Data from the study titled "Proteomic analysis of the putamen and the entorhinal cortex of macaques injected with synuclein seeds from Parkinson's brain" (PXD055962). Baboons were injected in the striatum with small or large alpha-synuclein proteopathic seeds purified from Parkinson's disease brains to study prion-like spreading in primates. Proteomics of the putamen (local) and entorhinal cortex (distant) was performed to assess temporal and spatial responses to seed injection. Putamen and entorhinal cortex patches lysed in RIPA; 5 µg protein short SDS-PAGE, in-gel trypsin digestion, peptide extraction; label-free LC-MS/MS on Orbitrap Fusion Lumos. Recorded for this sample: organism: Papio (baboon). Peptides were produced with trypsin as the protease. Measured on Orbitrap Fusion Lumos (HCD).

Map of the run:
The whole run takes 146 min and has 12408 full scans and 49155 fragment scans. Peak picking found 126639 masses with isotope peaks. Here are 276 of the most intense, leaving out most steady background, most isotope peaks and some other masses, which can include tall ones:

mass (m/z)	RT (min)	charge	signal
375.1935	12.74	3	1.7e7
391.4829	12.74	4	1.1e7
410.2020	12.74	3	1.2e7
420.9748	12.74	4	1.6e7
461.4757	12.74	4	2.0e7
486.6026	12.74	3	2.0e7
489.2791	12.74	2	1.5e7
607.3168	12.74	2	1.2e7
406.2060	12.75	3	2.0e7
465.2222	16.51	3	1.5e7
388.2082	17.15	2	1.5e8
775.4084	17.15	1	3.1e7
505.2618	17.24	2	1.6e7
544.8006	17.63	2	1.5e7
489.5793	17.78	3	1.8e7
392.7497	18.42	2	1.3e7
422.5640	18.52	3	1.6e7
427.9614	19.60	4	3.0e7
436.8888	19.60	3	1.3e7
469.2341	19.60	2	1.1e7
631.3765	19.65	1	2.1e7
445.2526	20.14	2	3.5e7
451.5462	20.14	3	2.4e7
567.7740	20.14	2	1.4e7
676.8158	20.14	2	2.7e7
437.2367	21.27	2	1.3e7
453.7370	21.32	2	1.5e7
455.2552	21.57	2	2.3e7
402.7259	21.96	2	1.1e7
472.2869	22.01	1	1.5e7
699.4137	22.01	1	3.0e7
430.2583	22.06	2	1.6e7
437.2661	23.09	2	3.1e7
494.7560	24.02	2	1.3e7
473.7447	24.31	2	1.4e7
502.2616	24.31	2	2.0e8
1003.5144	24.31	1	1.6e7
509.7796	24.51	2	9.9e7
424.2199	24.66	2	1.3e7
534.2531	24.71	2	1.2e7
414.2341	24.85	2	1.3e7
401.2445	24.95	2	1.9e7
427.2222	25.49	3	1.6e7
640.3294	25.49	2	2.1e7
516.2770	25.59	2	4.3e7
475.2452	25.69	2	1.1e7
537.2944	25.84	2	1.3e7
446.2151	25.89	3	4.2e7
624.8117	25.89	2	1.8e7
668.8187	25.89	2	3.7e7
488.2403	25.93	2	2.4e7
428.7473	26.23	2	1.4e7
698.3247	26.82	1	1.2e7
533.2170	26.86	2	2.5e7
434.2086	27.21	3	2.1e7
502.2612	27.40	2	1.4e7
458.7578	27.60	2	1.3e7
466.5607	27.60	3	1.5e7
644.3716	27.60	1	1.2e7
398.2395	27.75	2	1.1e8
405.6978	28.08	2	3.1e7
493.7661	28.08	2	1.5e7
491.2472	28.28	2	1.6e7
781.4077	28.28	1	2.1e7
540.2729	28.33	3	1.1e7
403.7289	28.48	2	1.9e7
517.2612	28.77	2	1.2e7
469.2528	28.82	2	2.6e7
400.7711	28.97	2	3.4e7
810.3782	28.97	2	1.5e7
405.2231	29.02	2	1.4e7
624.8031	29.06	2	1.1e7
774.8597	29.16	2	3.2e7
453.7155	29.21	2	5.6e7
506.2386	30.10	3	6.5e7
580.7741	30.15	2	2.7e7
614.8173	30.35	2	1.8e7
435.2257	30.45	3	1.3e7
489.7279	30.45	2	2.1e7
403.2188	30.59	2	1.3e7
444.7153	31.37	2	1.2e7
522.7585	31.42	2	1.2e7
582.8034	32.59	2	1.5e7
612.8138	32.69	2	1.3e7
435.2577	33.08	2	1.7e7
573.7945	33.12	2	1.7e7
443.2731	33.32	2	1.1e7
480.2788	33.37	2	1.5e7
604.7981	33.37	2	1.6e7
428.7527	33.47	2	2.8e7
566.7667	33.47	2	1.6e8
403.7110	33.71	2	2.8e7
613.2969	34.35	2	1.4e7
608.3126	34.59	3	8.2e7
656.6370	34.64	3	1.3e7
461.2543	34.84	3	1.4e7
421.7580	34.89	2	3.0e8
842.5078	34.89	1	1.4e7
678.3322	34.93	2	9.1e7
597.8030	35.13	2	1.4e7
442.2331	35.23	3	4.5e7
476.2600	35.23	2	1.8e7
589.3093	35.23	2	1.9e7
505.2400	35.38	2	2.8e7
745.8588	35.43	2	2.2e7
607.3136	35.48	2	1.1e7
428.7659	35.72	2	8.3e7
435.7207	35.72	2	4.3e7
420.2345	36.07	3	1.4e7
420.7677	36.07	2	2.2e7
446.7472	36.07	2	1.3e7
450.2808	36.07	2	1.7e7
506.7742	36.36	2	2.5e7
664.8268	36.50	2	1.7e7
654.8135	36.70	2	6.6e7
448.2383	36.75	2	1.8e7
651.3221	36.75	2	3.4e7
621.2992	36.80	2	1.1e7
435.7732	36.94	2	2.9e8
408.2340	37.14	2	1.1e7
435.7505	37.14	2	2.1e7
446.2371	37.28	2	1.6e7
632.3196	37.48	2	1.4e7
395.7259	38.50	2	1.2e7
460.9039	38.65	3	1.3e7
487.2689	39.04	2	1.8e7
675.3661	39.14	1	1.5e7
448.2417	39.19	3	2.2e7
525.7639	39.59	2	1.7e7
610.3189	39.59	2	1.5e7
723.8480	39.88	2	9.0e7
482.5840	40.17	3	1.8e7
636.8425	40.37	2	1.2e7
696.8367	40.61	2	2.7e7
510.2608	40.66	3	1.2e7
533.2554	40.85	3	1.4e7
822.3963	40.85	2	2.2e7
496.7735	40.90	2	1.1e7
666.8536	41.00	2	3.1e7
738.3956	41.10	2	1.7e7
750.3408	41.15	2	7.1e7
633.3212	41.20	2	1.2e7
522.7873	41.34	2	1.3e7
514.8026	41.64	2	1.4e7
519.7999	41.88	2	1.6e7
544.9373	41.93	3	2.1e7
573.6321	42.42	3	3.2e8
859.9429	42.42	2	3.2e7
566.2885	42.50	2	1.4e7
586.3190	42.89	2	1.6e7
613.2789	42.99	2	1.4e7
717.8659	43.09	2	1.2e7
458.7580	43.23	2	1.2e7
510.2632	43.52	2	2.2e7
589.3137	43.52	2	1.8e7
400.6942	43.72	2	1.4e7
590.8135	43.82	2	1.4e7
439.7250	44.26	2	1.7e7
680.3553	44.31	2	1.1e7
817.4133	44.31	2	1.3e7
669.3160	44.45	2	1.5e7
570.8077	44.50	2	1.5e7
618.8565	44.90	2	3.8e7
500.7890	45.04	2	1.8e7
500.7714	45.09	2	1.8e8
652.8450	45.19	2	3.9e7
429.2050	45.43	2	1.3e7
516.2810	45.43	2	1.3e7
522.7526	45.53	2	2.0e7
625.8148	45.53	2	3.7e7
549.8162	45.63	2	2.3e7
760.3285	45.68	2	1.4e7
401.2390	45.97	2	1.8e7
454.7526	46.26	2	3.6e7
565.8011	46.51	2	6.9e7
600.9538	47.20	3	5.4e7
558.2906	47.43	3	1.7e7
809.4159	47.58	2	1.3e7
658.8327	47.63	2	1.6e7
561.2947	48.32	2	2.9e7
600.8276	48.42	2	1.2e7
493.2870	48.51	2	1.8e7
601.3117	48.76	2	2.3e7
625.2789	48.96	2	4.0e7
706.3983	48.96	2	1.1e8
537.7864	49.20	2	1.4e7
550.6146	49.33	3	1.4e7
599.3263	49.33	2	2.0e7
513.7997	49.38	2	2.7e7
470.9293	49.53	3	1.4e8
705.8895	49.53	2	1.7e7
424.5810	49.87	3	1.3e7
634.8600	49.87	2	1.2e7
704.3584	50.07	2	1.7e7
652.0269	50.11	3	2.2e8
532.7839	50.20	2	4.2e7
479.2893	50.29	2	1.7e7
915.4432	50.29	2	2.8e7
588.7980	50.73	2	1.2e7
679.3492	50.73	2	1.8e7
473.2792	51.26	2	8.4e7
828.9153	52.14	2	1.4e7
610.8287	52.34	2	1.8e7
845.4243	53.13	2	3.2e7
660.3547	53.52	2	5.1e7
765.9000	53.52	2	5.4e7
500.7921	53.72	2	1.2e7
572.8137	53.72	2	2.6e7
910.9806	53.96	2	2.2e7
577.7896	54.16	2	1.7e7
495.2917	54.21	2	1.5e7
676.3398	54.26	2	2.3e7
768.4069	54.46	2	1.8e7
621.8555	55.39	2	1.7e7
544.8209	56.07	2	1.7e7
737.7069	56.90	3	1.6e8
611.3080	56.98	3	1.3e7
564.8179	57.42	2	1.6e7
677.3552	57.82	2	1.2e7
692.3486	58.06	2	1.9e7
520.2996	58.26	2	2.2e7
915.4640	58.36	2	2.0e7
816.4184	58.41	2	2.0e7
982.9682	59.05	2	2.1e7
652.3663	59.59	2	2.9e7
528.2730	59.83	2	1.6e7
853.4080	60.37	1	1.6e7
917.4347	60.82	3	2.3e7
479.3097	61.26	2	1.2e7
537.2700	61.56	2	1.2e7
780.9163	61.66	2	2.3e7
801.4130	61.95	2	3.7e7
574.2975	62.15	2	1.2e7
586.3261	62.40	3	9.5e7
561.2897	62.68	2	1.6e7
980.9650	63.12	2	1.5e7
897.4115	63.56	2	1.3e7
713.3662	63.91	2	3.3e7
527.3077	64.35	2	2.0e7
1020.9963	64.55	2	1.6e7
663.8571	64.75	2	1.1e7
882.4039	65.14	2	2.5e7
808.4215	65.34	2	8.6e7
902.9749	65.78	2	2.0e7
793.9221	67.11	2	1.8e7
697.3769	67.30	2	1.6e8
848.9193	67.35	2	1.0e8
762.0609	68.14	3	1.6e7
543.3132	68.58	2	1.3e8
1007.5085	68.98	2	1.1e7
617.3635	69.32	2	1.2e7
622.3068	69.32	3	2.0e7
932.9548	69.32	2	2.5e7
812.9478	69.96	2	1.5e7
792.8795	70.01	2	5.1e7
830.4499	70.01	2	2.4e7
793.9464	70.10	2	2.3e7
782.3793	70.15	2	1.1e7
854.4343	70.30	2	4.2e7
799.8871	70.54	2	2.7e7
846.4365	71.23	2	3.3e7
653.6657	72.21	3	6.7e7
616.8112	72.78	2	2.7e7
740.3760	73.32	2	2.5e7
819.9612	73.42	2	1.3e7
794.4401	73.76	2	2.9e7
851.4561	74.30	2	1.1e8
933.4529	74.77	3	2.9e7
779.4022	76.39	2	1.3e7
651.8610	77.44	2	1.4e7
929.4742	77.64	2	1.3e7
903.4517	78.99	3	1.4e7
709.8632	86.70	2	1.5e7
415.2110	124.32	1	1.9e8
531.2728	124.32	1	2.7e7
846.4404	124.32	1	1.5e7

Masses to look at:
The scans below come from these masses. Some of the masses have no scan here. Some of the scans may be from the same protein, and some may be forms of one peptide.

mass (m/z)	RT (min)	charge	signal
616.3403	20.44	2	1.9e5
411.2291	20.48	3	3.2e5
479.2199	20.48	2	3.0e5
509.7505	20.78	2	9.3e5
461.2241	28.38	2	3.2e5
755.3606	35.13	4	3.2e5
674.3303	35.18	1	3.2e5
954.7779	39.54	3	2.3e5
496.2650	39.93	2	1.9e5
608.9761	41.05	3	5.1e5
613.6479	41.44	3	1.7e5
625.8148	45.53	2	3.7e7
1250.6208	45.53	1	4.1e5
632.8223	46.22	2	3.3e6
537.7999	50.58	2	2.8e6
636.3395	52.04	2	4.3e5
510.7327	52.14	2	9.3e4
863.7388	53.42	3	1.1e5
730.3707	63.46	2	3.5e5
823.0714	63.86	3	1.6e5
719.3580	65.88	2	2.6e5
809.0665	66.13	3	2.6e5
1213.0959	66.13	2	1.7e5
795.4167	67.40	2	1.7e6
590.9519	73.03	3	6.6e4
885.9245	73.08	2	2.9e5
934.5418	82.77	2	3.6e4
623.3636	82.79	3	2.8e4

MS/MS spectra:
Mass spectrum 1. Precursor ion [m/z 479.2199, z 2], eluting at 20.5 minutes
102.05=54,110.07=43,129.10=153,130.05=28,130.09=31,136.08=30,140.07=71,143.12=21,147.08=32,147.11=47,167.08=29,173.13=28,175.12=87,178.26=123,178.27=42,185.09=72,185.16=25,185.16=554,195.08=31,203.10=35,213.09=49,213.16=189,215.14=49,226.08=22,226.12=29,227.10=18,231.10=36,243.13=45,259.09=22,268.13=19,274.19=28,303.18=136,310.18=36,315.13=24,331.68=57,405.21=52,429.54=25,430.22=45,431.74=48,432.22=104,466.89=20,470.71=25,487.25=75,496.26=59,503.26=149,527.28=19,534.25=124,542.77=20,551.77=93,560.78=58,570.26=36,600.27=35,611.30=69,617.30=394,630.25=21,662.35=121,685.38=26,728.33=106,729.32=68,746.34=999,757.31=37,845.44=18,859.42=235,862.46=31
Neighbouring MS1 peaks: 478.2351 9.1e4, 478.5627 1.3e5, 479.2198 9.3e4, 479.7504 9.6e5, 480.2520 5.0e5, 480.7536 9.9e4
Matches:
1) QTSAMEYK (probable)
Protein: Calnexin (CANX, A0A096MNZ8, Papio anubis)
Fragment assignments: 102.05 -> E immonium | 129.10 -> y1-H2O | 130.09 -> y1-NH3 | 136.08 -> Y immonium | 147.11 -> y1 | 213.09 -> b2-NH3 | 310.18 -> y2 | 470.71 -> precursor-NH3++ | 570.26 -> y4 | 630.25 -> b6-H2O | 728.33 -> y6
Likely co-fragmented peptide: VLENAEGAR [z=2] - 175.12 -> y1 | 213.16 -> b2 | 303.18 -> y3 | 432.22 -> y4 | 503.26 -> y5 | 527.28 -> b5 | 617.30 -> y6 | 746.34 -> y7 | 859.42 -> y8

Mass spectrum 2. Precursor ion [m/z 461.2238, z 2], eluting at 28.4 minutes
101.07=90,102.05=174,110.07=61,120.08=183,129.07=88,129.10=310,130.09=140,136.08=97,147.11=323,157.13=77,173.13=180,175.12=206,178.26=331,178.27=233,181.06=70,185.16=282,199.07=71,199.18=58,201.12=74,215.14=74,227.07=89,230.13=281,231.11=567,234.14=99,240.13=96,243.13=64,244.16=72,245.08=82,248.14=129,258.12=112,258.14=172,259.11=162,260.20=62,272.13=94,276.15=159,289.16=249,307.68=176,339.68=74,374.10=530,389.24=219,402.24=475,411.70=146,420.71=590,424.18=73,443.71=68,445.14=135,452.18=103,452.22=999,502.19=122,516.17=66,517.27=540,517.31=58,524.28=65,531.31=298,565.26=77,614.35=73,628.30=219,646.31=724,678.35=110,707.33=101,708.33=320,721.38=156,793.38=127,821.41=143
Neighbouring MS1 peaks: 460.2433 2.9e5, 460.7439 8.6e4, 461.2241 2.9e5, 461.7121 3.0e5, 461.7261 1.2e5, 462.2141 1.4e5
Matches:
1) QFEDLNR (secure)
Protein: Guanine nucleotide-binding protein G(z) subunit alpha (GNAZ, A0A096NRB0, Papio anubis)
Fragment assignments: 101.07 -> a1 | 102.05 -> E immonium | 120.08 -> F immonium | 175.12 -> y1 | 248.14 -> a2 | 258.12 -> b2-H2O | 259.11 -> b2-NH3 | 272.13 -> y2-NH3 | 289.16 -> y2 | 402.24 -> y3 | 452.22 -> precursor-H2O++ | 502.19 -> b4-H2O | 517.27 -> y4 | 628.30 -> y5-H2O | 646.31 -> y5 | 793.38 -> y6

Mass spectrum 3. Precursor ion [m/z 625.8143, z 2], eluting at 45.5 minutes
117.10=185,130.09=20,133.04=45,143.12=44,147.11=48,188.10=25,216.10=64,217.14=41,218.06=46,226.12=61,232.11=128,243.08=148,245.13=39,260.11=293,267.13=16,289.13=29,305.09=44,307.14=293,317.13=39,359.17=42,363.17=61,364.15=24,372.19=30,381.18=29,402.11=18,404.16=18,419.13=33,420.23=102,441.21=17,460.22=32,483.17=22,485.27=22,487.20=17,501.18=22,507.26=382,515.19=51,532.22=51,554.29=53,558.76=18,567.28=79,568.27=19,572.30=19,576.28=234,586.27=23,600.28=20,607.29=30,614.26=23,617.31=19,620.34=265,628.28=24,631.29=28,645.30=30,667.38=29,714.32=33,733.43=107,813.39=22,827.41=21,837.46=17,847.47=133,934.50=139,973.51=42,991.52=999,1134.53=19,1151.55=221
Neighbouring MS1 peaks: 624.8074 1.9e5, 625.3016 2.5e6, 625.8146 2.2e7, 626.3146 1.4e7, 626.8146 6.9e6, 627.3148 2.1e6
Matches:
1) VC[Carbamidomethyl]GSNLLSIC[Carbamidomethyl]K (secure)
Protein: Myelin proteolipid protein (PLP1, A0A096NXY6, Papio anubis)
Fragment assignments: 130.09 -> y1-NH3 | 133.04 -> C(cam) immonium | 147.11 -> y1 | 218.06 -> internal C[Carbamidomethyl]G | 232.11 -> a2 | 260.11 -> b2 | 289.13 -> a3 | 305.09 -> internal C[Carbamidomethyl]GS | 307.14 -> y2 | 317.13 -> b3 | 372.19 -> internal GSNL | 404.16 -> b4 | 419.13 -> internal C[Carbamidomethyl]GSN | 420.23 -> y3 | 501.18 -> b5-NH3 | 507.26 -> y4 | 567.28 -> y10-H2O++ | 576.28 -> y10++ | 614.26 -> b6-NH3 | 617.31 -> precursor-NH3++ | 620.34 -> y5 | 631.29 -> b6 | 733.43 -> y6 | 813.39 -> b8-H2O | 847.47 -> y7 | 934.50 -> y8 | 973.51 -> y9-H2O | 991.52 -> y9 | 1134.53 -> y10-NH3 | 1151.55 -> y10

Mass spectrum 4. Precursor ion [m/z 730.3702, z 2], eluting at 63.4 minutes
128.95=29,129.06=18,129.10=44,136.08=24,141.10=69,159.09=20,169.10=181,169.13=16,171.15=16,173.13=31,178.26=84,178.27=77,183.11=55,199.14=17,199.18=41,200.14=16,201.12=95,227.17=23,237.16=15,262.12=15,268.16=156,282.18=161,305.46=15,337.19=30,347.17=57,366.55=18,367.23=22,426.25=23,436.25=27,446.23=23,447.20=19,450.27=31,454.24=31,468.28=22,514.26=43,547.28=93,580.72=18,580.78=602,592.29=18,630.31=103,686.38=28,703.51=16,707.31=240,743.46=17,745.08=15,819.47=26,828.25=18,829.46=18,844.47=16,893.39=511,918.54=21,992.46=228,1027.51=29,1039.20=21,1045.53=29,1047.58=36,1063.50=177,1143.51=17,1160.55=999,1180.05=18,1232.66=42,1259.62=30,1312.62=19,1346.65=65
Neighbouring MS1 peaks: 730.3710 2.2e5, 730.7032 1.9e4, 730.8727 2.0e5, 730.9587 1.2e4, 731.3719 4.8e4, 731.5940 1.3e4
Matches:
1) ISVPAVWC[Carbamidomethyl]TVGRD (secure)
Protein: N-terminal EF-hand calcium-binding protein 2 (NECAB2, A0A2I3LJM5, Papio anubis)
Fragment assignments: 141.10 -> internal PA-CO | 159.09 -> W immonium | 169.10 -> internal PA | 173.13 -> a2 | 183.11 -> b2-H2O | 201.12 -> b2 | 268.16 -> internal VPA | 282.18 -> b3-H2O | 347.17 -> y3 | 367.23 -> internal VPAV | 446.23 -> y4 | 447.20 -> y7++ | 450.27 -> b5-H2O | 454.24 -> internal PAVW | 468.28 -> b5 | 547.28 -> y5 | 580.78 -> y10++ | 630.31 -> y11++ | 707.31 -> y6 | 893.39 -> y7 | 992.46 -> y8 | 1063.50 -> y9 | 1143.51 -> y10-NH3 | 1160.55 -> y10 | 1259.62 -> y11 | 1346.65 -> y12

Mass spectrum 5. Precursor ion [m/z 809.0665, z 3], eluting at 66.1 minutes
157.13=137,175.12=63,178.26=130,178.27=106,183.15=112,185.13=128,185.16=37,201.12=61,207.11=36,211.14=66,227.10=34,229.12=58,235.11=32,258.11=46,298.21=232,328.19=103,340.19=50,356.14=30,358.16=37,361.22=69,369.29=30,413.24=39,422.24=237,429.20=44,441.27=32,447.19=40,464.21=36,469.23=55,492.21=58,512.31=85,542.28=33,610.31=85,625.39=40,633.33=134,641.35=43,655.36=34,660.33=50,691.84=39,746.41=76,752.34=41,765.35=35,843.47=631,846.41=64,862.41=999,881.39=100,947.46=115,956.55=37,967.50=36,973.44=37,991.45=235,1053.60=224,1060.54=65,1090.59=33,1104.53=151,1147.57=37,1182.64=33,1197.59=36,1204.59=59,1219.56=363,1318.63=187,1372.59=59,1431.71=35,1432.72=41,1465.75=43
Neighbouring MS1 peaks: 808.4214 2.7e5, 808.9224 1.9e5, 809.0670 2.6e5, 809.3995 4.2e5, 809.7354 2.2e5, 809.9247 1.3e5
Matches:
1) GAEYAPLEEGPEEPLPLGNTSVR (secure)
Protein: Probable proton-coupled zinc antiporter SLC30A3 (SLC30A3, A0A2I3N9Q5, Papio anubis)
Fragment assignments: 175.12 -> y1 | 258.11 -> b3 | 340.19 -> internal PLE | 356.14 -> internal PEE | 361.22 -> y3 | 422.24 -> y8++ | 429.20 -> internal LEEG | 464.21 -> a5 | 469.23 -> internal PLEE | 492.21 -> b5 | 633.33 -> y6 | 746.41 -> y7 | 843.47 -> y8 | 956.55 -> y9 | 967.50 -> y18++ | 1053.60 -> y10 | 1182.64 -> y11 | 1372.59 -> b13 | 1465.75 -> y14
Likely co-fragmented peptide: AILVDLEPGTMDSVR [z=2] - 185.13 -> b2 | 298.21 -> b3 | 512.31 -> b5 | 625.39 -> b6 | 765.35 -> y7 | 862.41 -> y8 | 991.45 -> y9 | 1104.53 -> y10 | 1219.56 -> y11 | 1318.63 -> y12 | 1431.71 -> y13

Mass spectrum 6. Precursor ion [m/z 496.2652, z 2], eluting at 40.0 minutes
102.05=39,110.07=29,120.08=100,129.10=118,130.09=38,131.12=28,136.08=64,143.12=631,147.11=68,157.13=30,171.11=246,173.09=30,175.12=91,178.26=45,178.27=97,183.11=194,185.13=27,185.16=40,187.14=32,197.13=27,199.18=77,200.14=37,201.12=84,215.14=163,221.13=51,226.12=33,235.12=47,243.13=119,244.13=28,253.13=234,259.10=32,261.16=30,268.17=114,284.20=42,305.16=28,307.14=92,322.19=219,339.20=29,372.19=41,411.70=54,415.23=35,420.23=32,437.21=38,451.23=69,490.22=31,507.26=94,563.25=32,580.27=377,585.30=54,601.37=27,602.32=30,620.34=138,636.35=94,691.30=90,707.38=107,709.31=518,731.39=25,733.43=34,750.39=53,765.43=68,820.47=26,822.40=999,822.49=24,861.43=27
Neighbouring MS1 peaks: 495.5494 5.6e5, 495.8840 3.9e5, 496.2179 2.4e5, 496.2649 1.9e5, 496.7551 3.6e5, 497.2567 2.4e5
Relative to scan 3, this peptide measures about 259.10 Da lighter. The peaks in common include that scan's y1, y2, y3, y4, y5 and y6. Moved by the same mass: scan 3's b6 to 372.19 (b4 here).
Matches:
1) GSNLLSIC[Carbamidomethyl]K (probable)
Protein: Myelin proteolipid protein (PLP1, A0A096NXY6, Papio anubis)
Fragment assignments: 129.10 -> y1-H2O | 130.09 -> y1-NH3 | 147.11 -> y1 | 259.10 -> b3 | 307.14 -> y2 | 372.19 -> b4 | 415.23 -> y7-H2O++ | 420.23 -> y3 | 507.26 -> y4 | 620.34 -> y5 | 733.43 -> y6

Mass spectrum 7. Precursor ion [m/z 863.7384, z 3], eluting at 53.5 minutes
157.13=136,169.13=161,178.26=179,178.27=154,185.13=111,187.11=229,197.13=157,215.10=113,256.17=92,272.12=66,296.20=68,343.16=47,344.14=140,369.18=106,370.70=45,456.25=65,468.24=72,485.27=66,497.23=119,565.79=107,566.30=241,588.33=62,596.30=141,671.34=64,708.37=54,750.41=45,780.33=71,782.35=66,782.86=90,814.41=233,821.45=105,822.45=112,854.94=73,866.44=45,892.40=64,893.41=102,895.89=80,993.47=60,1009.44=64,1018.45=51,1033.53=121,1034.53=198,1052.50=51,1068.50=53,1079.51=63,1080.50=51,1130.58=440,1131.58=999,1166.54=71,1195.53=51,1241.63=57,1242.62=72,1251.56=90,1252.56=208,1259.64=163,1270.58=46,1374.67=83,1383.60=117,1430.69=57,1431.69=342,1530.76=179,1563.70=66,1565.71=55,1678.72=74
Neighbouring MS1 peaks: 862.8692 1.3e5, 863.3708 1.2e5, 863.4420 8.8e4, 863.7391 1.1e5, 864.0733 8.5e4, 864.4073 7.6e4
Matches:
1) ALAAEVEVQDGPNENGEMFMRPGK (probable)
Protein: Cytochrome c1, heme protein, mitochondrial (CYC1, A0A8I5NVF4, Papio anubis)
Fragment assignments: 157.13 -> a2 | 185.13 -> b2 | 187.11 -> y2-NH3 | 256.17 -> b3 | 456.25 -> b5 | 588.33 -> y5 | 782.35 -> y14++ | 866.44 -> y7 | 1009.44 -> y18-NH3++ | 1052.50 -> y9 | 1166.54 -> y10 | 1563.70 -> y14 | 1678.72 -> y15
Likely co-fragmented peptide: VPVGDQPPDIEYQIR [z=2] - 197.13 -> b2 | 296.20 -> b3 | 468.24 -> b5 | 596.30 -> b6 | 821.45 -> y6 | 1033.53 -> y8 | 1130.58 -> y9 | 1430.69 -> y12

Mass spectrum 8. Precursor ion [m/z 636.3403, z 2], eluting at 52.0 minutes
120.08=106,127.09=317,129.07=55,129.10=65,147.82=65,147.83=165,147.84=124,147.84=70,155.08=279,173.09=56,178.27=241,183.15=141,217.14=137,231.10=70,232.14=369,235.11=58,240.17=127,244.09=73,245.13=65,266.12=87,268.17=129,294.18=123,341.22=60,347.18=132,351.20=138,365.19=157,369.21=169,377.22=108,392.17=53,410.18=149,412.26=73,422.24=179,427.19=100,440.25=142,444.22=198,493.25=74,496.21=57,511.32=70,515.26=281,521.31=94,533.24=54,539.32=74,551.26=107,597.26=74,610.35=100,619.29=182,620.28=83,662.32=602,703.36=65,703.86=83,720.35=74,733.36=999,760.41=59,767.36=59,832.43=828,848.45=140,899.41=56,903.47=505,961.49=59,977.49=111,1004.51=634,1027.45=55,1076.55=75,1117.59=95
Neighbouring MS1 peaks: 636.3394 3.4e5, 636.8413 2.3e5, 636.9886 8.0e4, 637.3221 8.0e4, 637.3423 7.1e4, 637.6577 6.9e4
Matches:
1) GPITAVAFAPDGR (secure)
Protein: WD repeat-containing protein 7 (WDR7, A0A096MRX1, Papio anubis)
Fragment assignments: 120.08 -> F immonium | 127.09 -> a2 | 155.08 -> b2 | 173.09 -> internal TA | 232.14 -> y2 | 240.17 -> a3 | 268.17 -> b3 | 341.22 -> a4 | 351.20 -> b4-H2O | 369.21 -> b4 | 412.26 -> a5 | 422.24 -> b5-H2O | 427.19 -> y4-NH3 | 440.25 -> b5 | 444.22 -> y4 | 511.32 -> a6 | 515.26 -> y5 | 521.31 -> b6-H2O | 539.32 -> b6 | 610.35 -> b7 | 662.32 -> y6 | 733.36 -> y7 | 832.43 -> y8 | 903.47 -> y9 | 1004.51 -> y10 | 1117.59 -> y11

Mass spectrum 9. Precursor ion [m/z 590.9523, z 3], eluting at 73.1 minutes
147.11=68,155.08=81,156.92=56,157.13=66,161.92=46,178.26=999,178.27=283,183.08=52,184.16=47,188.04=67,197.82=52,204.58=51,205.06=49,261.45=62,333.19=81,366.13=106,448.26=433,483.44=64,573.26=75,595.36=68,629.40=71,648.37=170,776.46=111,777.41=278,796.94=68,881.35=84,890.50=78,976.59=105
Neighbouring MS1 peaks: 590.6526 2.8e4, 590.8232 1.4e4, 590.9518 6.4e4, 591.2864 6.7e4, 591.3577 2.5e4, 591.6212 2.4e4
Matches:
1) SDYISDEALESLPGFK (probable)
Protein: glycerophosphocholine cholinephosphodiesterase (ENPP6, A0A096NEY1, Papio anubis)
Fragment assignments: 147.11 -> y1 | 333.19 -> y3-H2O | 366.13 -> b3 | 448.26 -> y4 | 648.37 -> y6 | 777.41 -> y7 | 881.35 -> b8 | 890.50 -> y8

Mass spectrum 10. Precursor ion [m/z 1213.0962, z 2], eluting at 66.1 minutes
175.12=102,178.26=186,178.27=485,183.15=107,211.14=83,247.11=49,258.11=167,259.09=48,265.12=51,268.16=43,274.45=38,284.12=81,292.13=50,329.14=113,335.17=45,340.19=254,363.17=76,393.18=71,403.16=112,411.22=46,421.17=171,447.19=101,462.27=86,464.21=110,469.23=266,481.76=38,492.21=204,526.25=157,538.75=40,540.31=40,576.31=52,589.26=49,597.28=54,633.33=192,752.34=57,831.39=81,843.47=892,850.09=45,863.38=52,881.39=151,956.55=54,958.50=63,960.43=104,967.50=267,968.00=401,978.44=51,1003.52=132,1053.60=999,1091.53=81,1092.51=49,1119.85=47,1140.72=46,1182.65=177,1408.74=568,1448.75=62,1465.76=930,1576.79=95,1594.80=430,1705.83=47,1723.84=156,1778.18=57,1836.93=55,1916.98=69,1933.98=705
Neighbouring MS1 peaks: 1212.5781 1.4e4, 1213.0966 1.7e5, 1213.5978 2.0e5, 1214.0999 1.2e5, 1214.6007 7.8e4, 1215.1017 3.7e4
The same neutral mass as scan 5, at another charge and at about the same time. The peaks in common include scan 5's y1, y6, y8, y9, y10, y11, y14 and y18++.
Matches:
1) GAEYAPLEEGPEEPLPLGNTSVR (secure)
Protein: Probable proton-coupled zinc antiporter SLC30A3 (SLC30A3, A0A2I3N9Q5, Papio anubis)
Fragment assignments: 175.12 -> y1 | 183.15 -> internal PL-CO | 211.14 -> internal PL | 258.11 -> b3 | 259.09 -> internal EE | 268.16 -> internal PLG | 284.12 -> internal EGP | 340.19 -> internal PLE | 393.18 -> a4 | 403.16 -> b4-H2O | 411.22 -> internal APLE | 421.17 -> b4 | 462.27 -> y4 | 464.21 -> a5 | 469.23 -> internal PLEE | 492.21 -> b5 | 526.25 -> internal PLEEG | 576.31 -> y5 | 589.26 -> b6 | 633.33 -> y6 | 831.39 -> b8 | 843.47 -> y8 | 956.55 -> y9 | 958.50 -> y18-H2O++ | 960.43 -> b9 | 967.50 -> y18++ | 968.00 -> y18++ 13C | 1053.60 -> y10 | 1182.65 -> y11 | 1408.74 -> y13 | 1448.75 -> y14-NH3 | 1465.76 -> y14 | 1576.79 -> y15-H2O | 1594.80 -> y15 | 1705.83 -> y16-H2O | 1723.84 -> y16 | 1836.93 -> y17 | 1933.98 -> y18

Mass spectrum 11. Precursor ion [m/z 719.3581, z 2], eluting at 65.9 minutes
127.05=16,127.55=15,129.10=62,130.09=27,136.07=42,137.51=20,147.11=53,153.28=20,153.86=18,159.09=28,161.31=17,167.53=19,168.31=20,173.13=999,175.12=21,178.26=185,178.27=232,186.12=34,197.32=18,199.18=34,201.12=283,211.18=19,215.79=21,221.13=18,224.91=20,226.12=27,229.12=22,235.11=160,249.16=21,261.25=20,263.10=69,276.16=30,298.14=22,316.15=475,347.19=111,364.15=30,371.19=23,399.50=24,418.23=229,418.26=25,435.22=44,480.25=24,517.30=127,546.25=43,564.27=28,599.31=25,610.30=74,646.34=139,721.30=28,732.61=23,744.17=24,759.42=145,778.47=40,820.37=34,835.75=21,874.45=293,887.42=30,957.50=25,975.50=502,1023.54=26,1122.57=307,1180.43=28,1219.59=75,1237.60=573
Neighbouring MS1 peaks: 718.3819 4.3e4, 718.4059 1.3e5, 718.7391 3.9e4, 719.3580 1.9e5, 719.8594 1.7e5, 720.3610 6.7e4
Matches:
1) SLDFTDLEVAAEK (secure)
Protein: Angiotensinogen (AGT, A0A096N678, Papio anubis)
Fragment assignments: 129.10 -> y1-H2O | 130.09 -> y1-NH3 | 147.11 -> y1 | 173.13 -> a2 | 201.12 -> b2 | 229.12 -> internal LD | 235.11 -> internal DF-CO | 263.10 -> internal DF | 276.16 -> y2 | 298.14 -> b3-H2O | 316.15 -> b3 | 347.19 -> y3 | 364.15 -> internal DFT | 371.19 -> internal EVAA | 418.23 -> y4 | 517.30 -> y5 | 546.25 -> b5-H2O | 564.27 -> b5 | 610.30 -> y11-H2O++ | 646.34 -> y6 | 759.42 -> y7 | 874.45 -> y8 | 957.50 -> y9-H2O | 975.50 -> y9 | 1122.57 -> y10 | 1219.59 -> y11-H2O | 1237.60 -> y11

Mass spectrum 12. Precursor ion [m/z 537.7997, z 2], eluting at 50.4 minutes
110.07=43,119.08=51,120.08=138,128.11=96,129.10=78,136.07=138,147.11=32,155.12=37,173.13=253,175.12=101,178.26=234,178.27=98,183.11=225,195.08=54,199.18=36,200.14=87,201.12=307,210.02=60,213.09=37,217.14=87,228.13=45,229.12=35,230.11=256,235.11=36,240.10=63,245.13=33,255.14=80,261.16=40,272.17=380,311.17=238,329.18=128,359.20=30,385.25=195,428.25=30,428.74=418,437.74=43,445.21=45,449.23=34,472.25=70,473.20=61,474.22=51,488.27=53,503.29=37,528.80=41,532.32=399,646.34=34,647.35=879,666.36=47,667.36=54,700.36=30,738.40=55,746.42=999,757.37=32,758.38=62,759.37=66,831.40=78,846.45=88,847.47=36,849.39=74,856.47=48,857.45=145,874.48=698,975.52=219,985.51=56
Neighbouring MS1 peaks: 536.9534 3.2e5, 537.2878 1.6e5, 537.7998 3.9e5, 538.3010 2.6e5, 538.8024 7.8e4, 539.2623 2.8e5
Matches:
1) VTQVDFLPR (secure)
Protein: Cytoplasmic dynein 1 intermediate chain 1 (DYNC1I1, A0A8I5N0H5, Papio anubis)
Fragment assignments: 120.08 -> F immonium | 173.13 -> a2 | 175.12 -> y1 | 183.11 -> b2-H2O | 200.14 -> internal QV-CO | 201.12 -> b2 | 228.13 -> internal QV | 230.11 -> internal TQ | 255.14 -> y2-NH3 | 261.16 -> internal FL | 272.17 -> y2 | 311.17 -> b3-H2O | 329.18 -> b3 | 385.25 -> y3 | 428.25 -> b4 | 428.74 -> y7-H2O++ | 437.74 -> y7++ | 488.27 -> y8++ | 528.80 -> precursor-H2O++ | 532.32 -> y4 | 647.35 -> y5 | 746.42 -> y6 | 857.45 -> y7-NH3 | 874.48 -> y7 | 975.52 -> y8

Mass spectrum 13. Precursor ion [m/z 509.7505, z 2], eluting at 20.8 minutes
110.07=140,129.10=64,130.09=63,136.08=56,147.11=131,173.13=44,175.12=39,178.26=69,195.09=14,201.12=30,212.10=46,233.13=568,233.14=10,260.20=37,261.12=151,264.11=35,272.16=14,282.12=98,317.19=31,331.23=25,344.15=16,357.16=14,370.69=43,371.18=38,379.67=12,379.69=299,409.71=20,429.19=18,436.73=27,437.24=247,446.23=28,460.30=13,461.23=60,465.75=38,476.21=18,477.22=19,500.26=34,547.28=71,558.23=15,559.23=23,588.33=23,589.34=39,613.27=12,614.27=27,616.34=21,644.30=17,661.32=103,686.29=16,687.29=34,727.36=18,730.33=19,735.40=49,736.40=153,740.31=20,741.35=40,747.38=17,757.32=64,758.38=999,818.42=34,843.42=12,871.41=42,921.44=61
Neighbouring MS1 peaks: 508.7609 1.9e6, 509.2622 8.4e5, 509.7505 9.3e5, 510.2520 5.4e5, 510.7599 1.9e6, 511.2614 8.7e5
Matches:
1) PYPNTEAAR (secure)
Protein: Cytochrome c1, heme protein, mitochondrial (CYC1, A0A8I5NVF4, Papio anubis)
Fragment assignments: 136.08 -> Y immonium | 175.12 -> y1 | 212.10 -> internal PN | 233.13 -> a2 | 261.12 -> b2 | 317.19 -> y3 | 370.69 -> y7-H2O++ | 371.18 -> y7-NH3++ | 379.69 -> y7++ | 446.23 -> y4 | 461.23 -> y8++ | 476.21 -> internal YPNT | 547.28 -> y5 | 644.30 -> y6-NH3 | 661.32 -> y6 | 741.35 -> y7-NH3 | 758.38 -> y7 | 921.44 -> y8

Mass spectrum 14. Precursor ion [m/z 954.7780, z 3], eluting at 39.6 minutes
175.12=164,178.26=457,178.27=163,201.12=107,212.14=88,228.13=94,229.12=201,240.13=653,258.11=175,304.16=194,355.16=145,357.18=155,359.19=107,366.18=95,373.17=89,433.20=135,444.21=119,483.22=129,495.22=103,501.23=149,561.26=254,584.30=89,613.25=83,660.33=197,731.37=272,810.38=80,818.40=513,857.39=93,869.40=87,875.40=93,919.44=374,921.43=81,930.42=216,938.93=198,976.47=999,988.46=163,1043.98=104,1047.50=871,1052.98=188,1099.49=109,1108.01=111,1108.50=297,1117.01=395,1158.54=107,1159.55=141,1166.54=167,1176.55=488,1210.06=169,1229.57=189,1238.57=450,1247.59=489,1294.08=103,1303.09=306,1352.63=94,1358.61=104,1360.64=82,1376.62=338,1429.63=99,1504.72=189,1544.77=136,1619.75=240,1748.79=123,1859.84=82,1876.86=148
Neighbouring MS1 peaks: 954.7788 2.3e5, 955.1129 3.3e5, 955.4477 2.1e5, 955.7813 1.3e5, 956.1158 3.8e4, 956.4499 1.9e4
Matches:
1) GTVEGSVQEVQEDKEAEAGTSAVQEER (secure)
Protein: PHD finger protein 24 (PHF24, A0A096P197, Papio anubis)
Fragment assignments: 175.12 -> y1 | 201.12 -> internal TV | 228.13 -> internal VQ | 229.12 -> internal VE | 240.13 -> b3-H2O | 258.11 -> internal QE | 304.16 -> y2 | 355.16 -> internal EDK-H2O | 357.18 -> internal VQE | 359.19 -> internal TSAV | 373.17 -> internal EDK | 433.20 -> y3 | 444.21 -> b5 | 501.23 -> internal QEDK | 561.26 -> y4 | 660.33 -> y5 | 731.37 -> y6 | 810.38 -> y15++ | 818.40 -> y7 | 869.40 -> b9-H2O | 919.44 -> y8 | 930.42 -> y17-NH3++ | 938.93 -> y17++ | 976.47 -> y9 | 988.46 -> y18++ | 1043.98 -> y19-H2O++ | 1047.50 -> y10 | 1052.98 -> y19++ | 1108.01 -> y20-H2O++ | 1108.50 -> y20-NH3++ | 1117.01 -> y20++ | 1158.54 -> y11-H2O | 1159.55 -> y11-H2O 13C | 1166.54 -> y21++ | 1176.55 -> y11 | 1210.06 -> y22++ | 1229.57 -> y12-H2O | 1238.57 -> y23++ | 1247.59 -> y12 | 1294.08 -> y24-H2O++ | 1303.09 -> y24++ | 1352.63 -> y25++ | 1358.61 -> b13 | 1376.62 -> y13 | 1504.72 -> y14 | 1619.75 -> y15 | 1748.79 -> y16 | 1876.86 -> y17

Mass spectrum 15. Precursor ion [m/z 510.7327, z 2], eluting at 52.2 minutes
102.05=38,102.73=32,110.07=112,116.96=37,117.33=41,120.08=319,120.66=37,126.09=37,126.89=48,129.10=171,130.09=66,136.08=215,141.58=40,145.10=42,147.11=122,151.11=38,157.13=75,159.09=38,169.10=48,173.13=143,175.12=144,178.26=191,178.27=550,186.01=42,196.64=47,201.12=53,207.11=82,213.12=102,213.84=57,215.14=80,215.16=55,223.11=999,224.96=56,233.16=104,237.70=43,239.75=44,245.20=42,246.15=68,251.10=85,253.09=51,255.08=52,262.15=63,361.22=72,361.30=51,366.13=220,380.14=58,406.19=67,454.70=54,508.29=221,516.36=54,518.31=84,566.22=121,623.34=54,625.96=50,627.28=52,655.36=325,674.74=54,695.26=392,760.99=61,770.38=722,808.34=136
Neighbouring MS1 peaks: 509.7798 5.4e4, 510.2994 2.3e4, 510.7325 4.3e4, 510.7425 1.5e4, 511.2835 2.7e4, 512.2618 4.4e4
Matches:
1) [Acetyl]-GLLEC[Carbamidomethyl]C[Carbamidomethyl]AR (probable)
Protein: Myelin proteolipid protein (PLP1, A0A096NXY6, Papio anubis)
Fragment assignments: 102.05 -> E immonium | 175.12 -> y1 | 213.12 -> b2 | 246.15 -> y2 | 406.19 -> y3 | 566.22 -> y4 | 695.26 -> y5 | 808.34 -> y6

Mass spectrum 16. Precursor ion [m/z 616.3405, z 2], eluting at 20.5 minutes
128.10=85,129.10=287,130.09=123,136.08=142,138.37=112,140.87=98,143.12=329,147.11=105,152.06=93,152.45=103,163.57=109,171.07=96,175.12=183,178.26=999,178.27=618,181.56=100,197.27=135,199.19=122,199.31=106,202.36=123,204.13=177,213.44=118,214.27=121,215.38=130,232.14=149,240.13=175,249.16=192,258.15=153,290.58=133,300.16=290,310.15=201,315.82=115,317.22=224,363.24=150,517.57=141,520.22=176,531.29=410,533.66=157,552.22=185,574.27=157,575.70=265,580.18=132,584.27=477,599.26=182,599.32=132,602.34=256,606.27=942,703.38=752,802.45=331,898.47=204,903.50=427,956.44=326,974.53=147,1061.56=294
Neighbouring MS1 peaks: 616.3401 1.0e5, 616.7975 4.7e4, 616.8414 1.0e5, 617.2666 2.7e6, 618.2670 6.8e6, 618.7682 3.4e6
Matches:
1) GLSATVTGGQKGR (secure)
Protein: Myelin proteolipid protein (PLP1, A0A096NXY6, Papio anubis)
Fragment assignments: 143.12 -> a2 | 175.12 -> y1 | 232.14 -> y2 | 240.13 -> b3-H2O | 258.15 -> b3 | 531.29 -> y11++ | 602.34 -> y6 | 703.38 -> y7 | 802.45 -> y8 | 903.50 -> y9 | 974.53 -> y10 | 1061.56 -> y11

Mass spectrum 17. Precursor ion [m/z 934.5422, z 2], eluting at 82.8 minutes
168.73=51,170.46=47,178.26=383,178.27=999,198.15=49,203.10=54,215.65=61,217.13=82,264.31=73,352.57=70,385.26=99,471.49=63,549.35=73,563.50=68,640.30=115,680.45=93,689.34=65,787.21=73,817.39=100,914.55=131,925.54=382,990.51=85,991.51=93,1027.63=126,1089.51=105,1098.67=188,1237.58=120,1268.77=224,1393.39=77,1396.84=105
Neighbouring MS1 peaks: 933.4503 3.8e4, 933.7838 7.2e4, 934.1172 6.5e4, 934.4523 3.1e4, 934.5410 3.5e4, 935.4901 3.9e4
Matches:
1) QPFVQGLALYAPVVLPR (probable)
Protein: Angiotensinogen (AGT, A0A096N678, Papio anubis)
Fragment assignments: 385.26 -> y3 | 640.30 -> b6-NH3 | 680.45 -> y6 | 914.55 -> y8 | 925.54 -> precursor-H2O++ | 1027.63 -> y9 | 1098.67 -> y10 | 1268.77 -> y12 | 1396.84 -> y13
Likely co-fragmented peptide: SGPFGQIFRPDNFVFGQSGAGNNWAK [z=3] - 689.34 -> y6 | 817.39 -> y8 | 990.51 -> b9 | 1089.51 -> y11

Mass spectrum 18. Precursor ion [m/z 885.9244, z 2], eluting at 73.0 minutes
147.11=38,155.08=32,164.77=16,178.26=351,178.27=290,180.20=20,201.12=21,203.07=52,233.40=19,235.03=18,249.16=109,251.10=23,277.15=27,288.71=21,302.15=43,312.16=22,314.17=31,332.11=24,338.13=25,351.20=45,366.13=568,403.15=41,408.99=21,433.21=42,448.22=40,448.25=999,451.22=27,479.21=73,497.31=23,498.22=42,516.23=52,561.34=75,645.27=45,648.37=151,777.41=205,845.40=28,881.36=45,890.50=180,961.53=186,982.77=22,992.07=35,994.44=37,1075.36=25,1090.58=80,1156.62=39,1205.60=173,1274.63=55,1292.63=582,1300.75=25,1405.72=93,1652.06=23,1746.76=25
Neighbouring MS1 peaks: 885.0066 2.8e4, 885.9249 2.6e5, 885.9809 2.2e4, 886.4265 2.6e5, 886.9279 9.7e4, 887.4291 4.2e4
Same neutral mass as scan 9, at another charge and at about the same time. Recurring here: that scan's b3, b8, y1, y4, y6, y7 and y8.
Matches:
1) SDYISDEALESLPGFK (secure)
Protein: glycerophosphocholine cholinephosphodiesterase (ENPP6, A0A096NEY1, Papio anubis)
Fragment assignments: 147.11 -> y1 | 155.08 -> internal PG | 201.12 -> internal IS | 203.07 -> b2 | 277.15 -> y2-NH3 | 302.15 -> internal PGF | 314.17 -> internal EAL | 332.11 -> internal SDE | 338.13 -> a3 | 351.20 -> y3 | 366.13 -> b3 | 403.15 -> internal SDEA | 448.25 -> y4 | 451.22 -> a4 | 479.21 -> b4 | 561.34 -> y5 | 648.37 -> y6 | 777.41 -> y7 | 881.36 -> b8 | 890.50 -> y8 | 961.53 -> y9 | 994.44 -> b9 | 1090.58 -> y10 | 1205.60 -> y11 | 1274.63 -> y12-H2O | 1292.63 -> y12 | 1405.72 -> y13

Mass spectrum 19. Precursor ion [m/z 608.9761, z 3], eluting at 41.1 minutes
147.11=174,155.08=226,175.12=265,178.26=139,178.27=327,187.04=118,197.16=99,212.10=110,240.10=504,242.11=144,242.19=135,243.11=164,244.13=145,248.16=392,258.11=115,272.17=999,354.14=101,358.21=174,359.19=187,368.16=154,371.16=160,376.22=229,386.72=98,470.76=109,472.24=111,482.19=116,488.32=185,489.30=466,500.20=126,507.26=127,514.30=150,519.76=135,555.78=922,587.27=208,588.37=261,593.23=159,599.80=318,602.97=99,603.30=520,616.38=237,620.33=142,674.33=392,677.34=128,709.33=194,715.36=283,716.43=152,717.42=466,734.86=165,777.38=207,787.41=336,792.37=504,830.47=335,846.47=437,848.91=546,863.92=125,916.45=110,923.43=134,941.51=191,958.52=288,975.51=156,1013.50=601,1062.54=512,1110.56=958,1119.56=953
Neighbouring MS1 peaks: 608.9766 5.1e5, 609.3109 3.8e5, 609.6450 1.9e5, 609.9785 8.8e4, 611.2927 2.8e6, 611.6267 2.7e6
Matches:
1) KLDDDKPPEIC[Carbamidomethyl]LEPR (secure)
Protein: PHD finger protein 24 (PHF24, A0A096P197, Papio anubis)
Fragment assignments: 175.12 -> y1 | 242.19 -> b2 | 244.13 -> internal DK | 272.17 -> y2 | 472.24 -> b4 | 507.26 -> y8++ | 514.30 -> y4 | 519.76 -> b9++ | 555.78 -> y9++ | 587.27 -> b5 | 602.97 -> precursor-H2O+++ | 603.30 -> precursor-NH3+++ | 674.33 -> y5 | 677.34 -> y11++ | 715.36 -> b6 | 734.86 -> y12++ | 777.38 -> b13++ | 787.41 -> y6 | 792.37 -> y13++ | 848.91 -> y14++ | 916.45 -> y7 | 1013.50 -> y8 | 1110.56 -> y9

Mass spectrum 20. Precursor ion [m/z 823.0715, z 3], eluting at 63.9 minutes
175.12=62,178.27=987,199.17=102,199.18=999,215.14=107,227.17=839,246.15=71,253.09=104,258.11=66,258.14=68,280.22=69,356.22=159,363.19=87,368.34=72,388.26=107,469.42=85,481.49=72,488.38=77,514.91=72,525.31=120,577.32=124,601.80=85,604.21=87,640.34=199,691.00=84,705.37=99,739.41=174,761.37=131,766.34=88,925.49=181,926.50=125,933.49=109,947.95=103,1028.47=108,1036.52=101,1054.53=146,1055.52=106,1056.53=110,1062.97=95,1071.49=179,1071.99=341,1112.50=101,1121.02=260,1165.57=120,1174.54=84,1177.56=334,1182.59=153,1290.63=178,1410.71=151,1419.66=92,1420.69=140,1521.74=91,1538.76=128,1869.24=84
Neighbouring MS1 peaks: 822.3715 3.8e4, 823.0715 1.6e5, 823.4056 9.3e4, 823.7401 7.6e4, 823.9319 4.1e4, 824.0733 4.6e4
Matches:
1) ILVSC[Carbamidomethyl]NNQQDLQEWVDHLQK (secure)
Protein: Rho guanine nucleotide exchange factor 7 (ARHGEF7, A0A2I3LIR2, Papio anubis)
Fragment assignments: 199.18 -> a2 | 227.17 -> b2 | 253.09 -> internal DH | 258.11 -> internal QE | 258.14 -> y2-NH3 | 388.26 -> y3 | 525.31 -> y4 | 640.34 -> y5 | 739.41 -> y6 | 761.37 -> y12-NH3++ | 925.49 -> y7 | 947.95 -> y15++ | 1036.52 -> y8-H2O | 1054.53 -> y8 | 1062.97 -> y17-NH3++ | 1071.49 -> y17++ | 1071.99 -> y17++ 13C | 1112.50 -> y18-NH3++ | 1121.02 -> y18++ | 1165.57 -> y9-NH3 | 1177.56 -> y19++ | 1182.59 -> y9 | 1410.71 -> y11 | 1521.74 -> y12-NH3 | 1538.76 -> y12

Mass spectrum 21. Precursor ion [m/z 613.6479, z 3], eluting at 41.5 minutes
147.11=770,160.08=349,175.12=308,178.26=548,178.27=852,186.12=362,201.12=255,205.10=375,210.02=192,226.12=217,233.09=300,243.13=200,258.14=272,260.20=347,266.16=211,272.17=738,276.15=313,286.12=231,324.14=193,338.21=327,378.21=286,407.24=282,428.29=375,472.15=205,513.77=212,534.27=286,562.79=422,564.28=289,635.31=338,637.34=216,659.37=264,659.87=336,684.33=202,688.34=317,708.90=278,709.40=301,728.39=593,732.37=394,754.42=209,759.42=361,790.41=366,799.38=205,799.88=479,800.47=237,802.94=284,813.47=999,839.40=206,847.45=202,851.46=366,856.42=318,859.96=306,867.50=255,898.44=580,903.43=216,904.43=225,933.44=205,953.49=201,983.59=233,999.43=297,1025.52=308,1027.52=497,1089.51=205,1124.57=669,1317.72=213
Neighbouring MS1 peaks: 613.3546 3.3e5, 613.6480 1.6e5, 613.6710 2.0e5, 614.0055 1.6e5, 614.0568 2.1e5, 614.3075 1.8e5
Matches:
1) KLDDDKPPEIC[Propionamide]LEPR (uncertain)
Protein: PHD finger protein 24 (PHF24, A0A096P197, Papio anubis), if the peptide is right
Fragment assignments: 175.12 -> y1 | 272.17 -> y2 | 562.79 -> y9++ | 688.34 -> y5 | 799.38 -> y13++ | 1027.52 -> y8 | 1124.57 -> y9

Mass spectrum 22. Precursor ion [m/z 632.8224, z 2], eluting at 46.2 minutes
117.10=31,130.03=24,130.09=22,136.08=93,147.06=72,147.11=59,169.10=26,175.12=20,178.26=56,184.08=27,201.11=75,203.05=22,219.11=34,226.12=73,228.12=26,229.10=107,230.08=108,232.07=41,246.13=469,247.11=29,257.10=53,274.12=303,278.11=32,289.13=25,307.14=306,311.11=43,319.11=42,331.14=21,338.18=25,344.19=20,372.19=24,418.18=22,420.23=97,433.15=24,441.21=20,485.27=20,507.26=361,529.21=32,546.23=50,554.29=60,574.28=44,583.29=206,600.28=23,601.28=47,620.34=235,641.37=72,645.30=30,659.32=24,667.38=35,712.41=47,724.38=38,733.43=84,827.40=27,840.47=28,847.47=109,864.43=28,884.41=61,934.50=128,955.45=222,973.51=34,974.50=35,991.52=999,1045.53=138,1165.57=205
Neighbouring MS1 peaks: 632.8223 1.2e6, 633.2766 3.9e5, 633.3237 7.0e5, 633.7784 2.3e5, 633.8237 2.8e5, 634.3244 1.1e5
Relative to scan 3, this peptide measures about 14.02 Da heavier. Shared peaks include that scan's y2, y3, y4, y5, y6, y7, y8 and y9. Shifted by that mass: that scan's b2 to 274.12, b3 to 331.14, b4 to 418.18, b6 to 645.30, y10 to 1165.57.
Matches:
1) VC[Propionamide]GSNLLSIC[Carbamidomethyl]K (probable)
Protein: Myelin proteolipid protein (PLP1, A0A096NXY6, Papio anubis)
Fragment assignments: 130.09 -> y1-NH3 | 147.11 -> y1 | 232.07 -> internal C[Propionamide]G | 246.13 -> a2 | 274.12 -> b2 | 289.13 -> y2-H2O | 307.14 -> y2 | 319.11 -> internal C[Propionamide]GS | 331.14 -> b3 | 372.19 -> internal GSNL | 418.18 -> b4 | 420.23 -> y3 | 433.15 -> internal C[Propionamide]GSN | 507.26 -> y4 | 574.28 -> y10-H2O++ | 583.29 -> y10++ | 620.34 -> y5 | 645.30 -> b6 | 733.43 -> y6 | 827.40 -> b8-H2O | 847.47 -> y7 | 934.50 -> y8 | 973.51 -> y9-H2O | 974.50 -> y9-NH3 | 991.52 -> y9 | 1165.57 -> y10

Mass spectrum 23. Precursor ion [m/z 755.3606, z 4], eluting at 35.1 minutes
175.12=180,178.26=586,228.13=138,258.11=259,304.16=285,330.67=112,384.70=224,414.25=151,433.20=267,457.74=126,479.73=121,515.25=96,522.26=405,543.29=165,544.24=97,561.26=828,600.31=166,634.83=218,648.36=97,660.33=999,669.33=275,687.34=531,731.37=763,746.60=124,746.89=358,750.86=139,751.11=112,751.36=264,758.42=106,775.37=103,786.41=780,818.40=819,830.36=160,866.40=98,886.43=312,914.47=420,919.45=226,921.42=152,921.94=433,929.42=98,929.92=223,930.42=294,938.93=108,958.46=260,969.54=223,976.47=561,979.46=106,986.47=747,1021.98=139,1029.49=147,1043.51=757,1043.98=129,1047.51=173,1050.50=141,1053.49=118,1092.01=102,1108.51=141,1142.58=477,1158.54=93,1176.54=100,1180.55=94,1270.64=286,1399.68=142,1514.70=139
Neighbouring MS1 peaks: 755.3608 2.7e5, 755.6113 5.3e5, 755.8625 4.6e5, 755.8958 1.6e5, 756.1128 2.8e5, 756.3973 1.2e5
Against scan 14, this peptide measures about 156.10 Da heavier. Recurring here: that scan's y5, y6, y7, y8, y9, y10, y11 and y17++. Shifted by that mass: that scan's b5 to 600.31 (b6 here), b13 to 1514.70 (b14 here).
Matches:
1) RGTVEGSVQEVQEDKEAEAGTSAVQEER (secure)
Protein: PHD finger protein 24 (PHF24, A0A096P197, Papio anubis)
Fragment assignments: 175.12 -> y1 | 228.13 -> internal VQ | 258.11 -> internal QE | 304.16 -> y2 | 330.67 -> y5++ | 384.70 -> b8-H2O++ | 414.25 -> b4 | 433.20 -> y3 | 457.74 -> b9++ | 479.73 -> y9-H2O++ | 515.25 -> y10-H2O++ | 522.26 -> b10++ | 543.29 -> b5 | 544.24 -> y4-NH3 | 561.26 -> y4 | 600.31 -> b6 | 660.33 -> y5 | 669.33 -> b7-H2O | 687.34 -> b7 | 731.37 -> y6 | 750.86 -> precursor-H2O++++ | 751.11 -> precursor-NH3++++ | 751.36 -> precursor-NH3++++ 13C | 758.42 -> a8 | 786.41 -> b8 | 818.40 -> y7 | 886.43 -> b16++ | 914.47 -> b9 | 919.45 -> y8 | 921.94 -> b17++ | 929.92 -> y17-H2O++ | 930.42 -> y17-NH3++ | 938.93 -> y17++ | 958.46 -> y9-H2O | 976.47 -> y9 | 979.46 -> y18-H2O++ | 986.47 -> b18++ | 1021.98 -> b19++ | 1029.49 -> y10-H2O | 1043.51 -> b10 | 1043.98 -> y19-H2O++ | 1047.51 -> y10 | 1050.50 -> b20++ | 1092.01 -> b21-H2O++ | 1108.51 -> y20-NH3++ | 1142.58 -> b11 | 1158.54 -> y11-H2O | 1176.54 -> y11 | 1270.64 -> b12 | 1399.68 -> b13 | 1514.70 -> b14

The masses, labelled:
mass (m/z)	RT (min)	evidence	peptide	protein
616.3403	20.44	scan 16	GLSATVTGGQKGR	PLP1
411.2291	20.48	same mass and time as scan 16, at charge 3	GLSATVTGGQKGR	PLP1
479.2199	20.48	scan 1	QTSAMEYK	CANX
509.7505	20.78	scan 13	PYPNTEAAR	CYC1
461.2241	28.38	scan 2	QFEDLNR	GNAZ
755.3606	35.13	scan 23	RGTVEGSVQEVQEDKEAEAGTSAVQEER	PHF24
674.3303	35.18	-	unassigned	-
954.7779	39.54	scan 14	GTVEGSVQEVQEDKEAEAGTSAVQEER	PHF24
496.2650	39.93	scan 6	GSNLLSIC[Carbamidomethyl]K	PLP1
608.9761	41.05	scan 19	KLDDDKPPEIC[Carbamidomethyl]LEPR	PHF24
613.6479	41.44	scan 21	KLDDDKPPEIC[Propionamide]LEPR (only a guess)	PHF24, if the peptide is right
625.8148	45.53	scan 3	VC[Carbamidomethyl]GSNLLSIC[Carbamidomethyl]K	PLP1
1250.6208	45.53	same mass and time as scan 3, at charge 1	VC[Carbamidomethyl]GSNLLSIC[Carbamidomethyl]K	PLP1
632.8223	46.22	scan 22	VC[Propionamide]GSNLLSIC[Carbamidomethyl]K	PLP1
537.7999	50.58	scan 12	VTQVDFLPR	DYNC1I1
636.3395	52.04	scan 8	GPITAVAFAPDGR	WDR7
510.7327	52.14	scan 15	[Acetyl]-GLLEC[Carbamidomethyl]C[Carbamidomethyl]AR	PLP1
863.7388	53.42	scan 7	ALAAEVEVQDGPNENGEMFMRPGK	CYC1
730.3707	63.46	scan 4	ISVPAVWC[Carbamidomethyl]TVGRD	NECAB2
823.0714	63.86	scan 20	ILVSC[Carbamidomethyl]NNQQDLQEWVDHLQK	ARHGEF7
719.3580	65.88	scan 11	SLDFTDLEVAAEK	AGT
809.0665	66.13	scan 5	GAEYAPLEEGPEEPLPLGNTSVR	SLC30A3
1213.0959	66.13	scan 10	GAEYAPLEEGPEEPLPLGNTSVR	SLC30A3
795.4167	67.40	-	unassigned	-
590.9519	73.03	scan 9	SDYISDEALESLPGFK	ENPP6
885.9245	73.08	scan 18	SDYISDEALESLPGFK	ENPP6
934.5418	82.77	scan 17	QPFVQGLALYAPVVLPR	AGT
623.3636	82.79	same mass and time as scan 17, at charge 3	QPFVQGLALYAPVVLPR	AGT

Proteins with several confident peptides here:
- Scans 3, 6, 15, 16 and 22: 4 peptides of Myelin proteolipid protein (PLP1, A0A096NXY6, Papio anubis). These scans cover residues 2-9, 112-124 and 219-229 of its 277 residues.
- Scans 7 and 13: 2 peptides of Cytochrome c1, heme protein, mitochondrial (CYC1, A0A8I5NVF4, Papio anubis). These scans cover residues 147-170 and 178-186 of its 325 residues.
- Scans 11 and 17: 2 peptides of Angiotensinogen (AGT, A0A096N678, Papio anubis). These scans cover residues 226-255 of its 490 residues.
- Scans 14, 19 and 23: 3 peptides of PHD finger protein 24 (PHF24, A0A096P197, Papio anubis). These scans cover residues 99-126 and 164-178 of its 454 residues. Scan 21 may belong here too.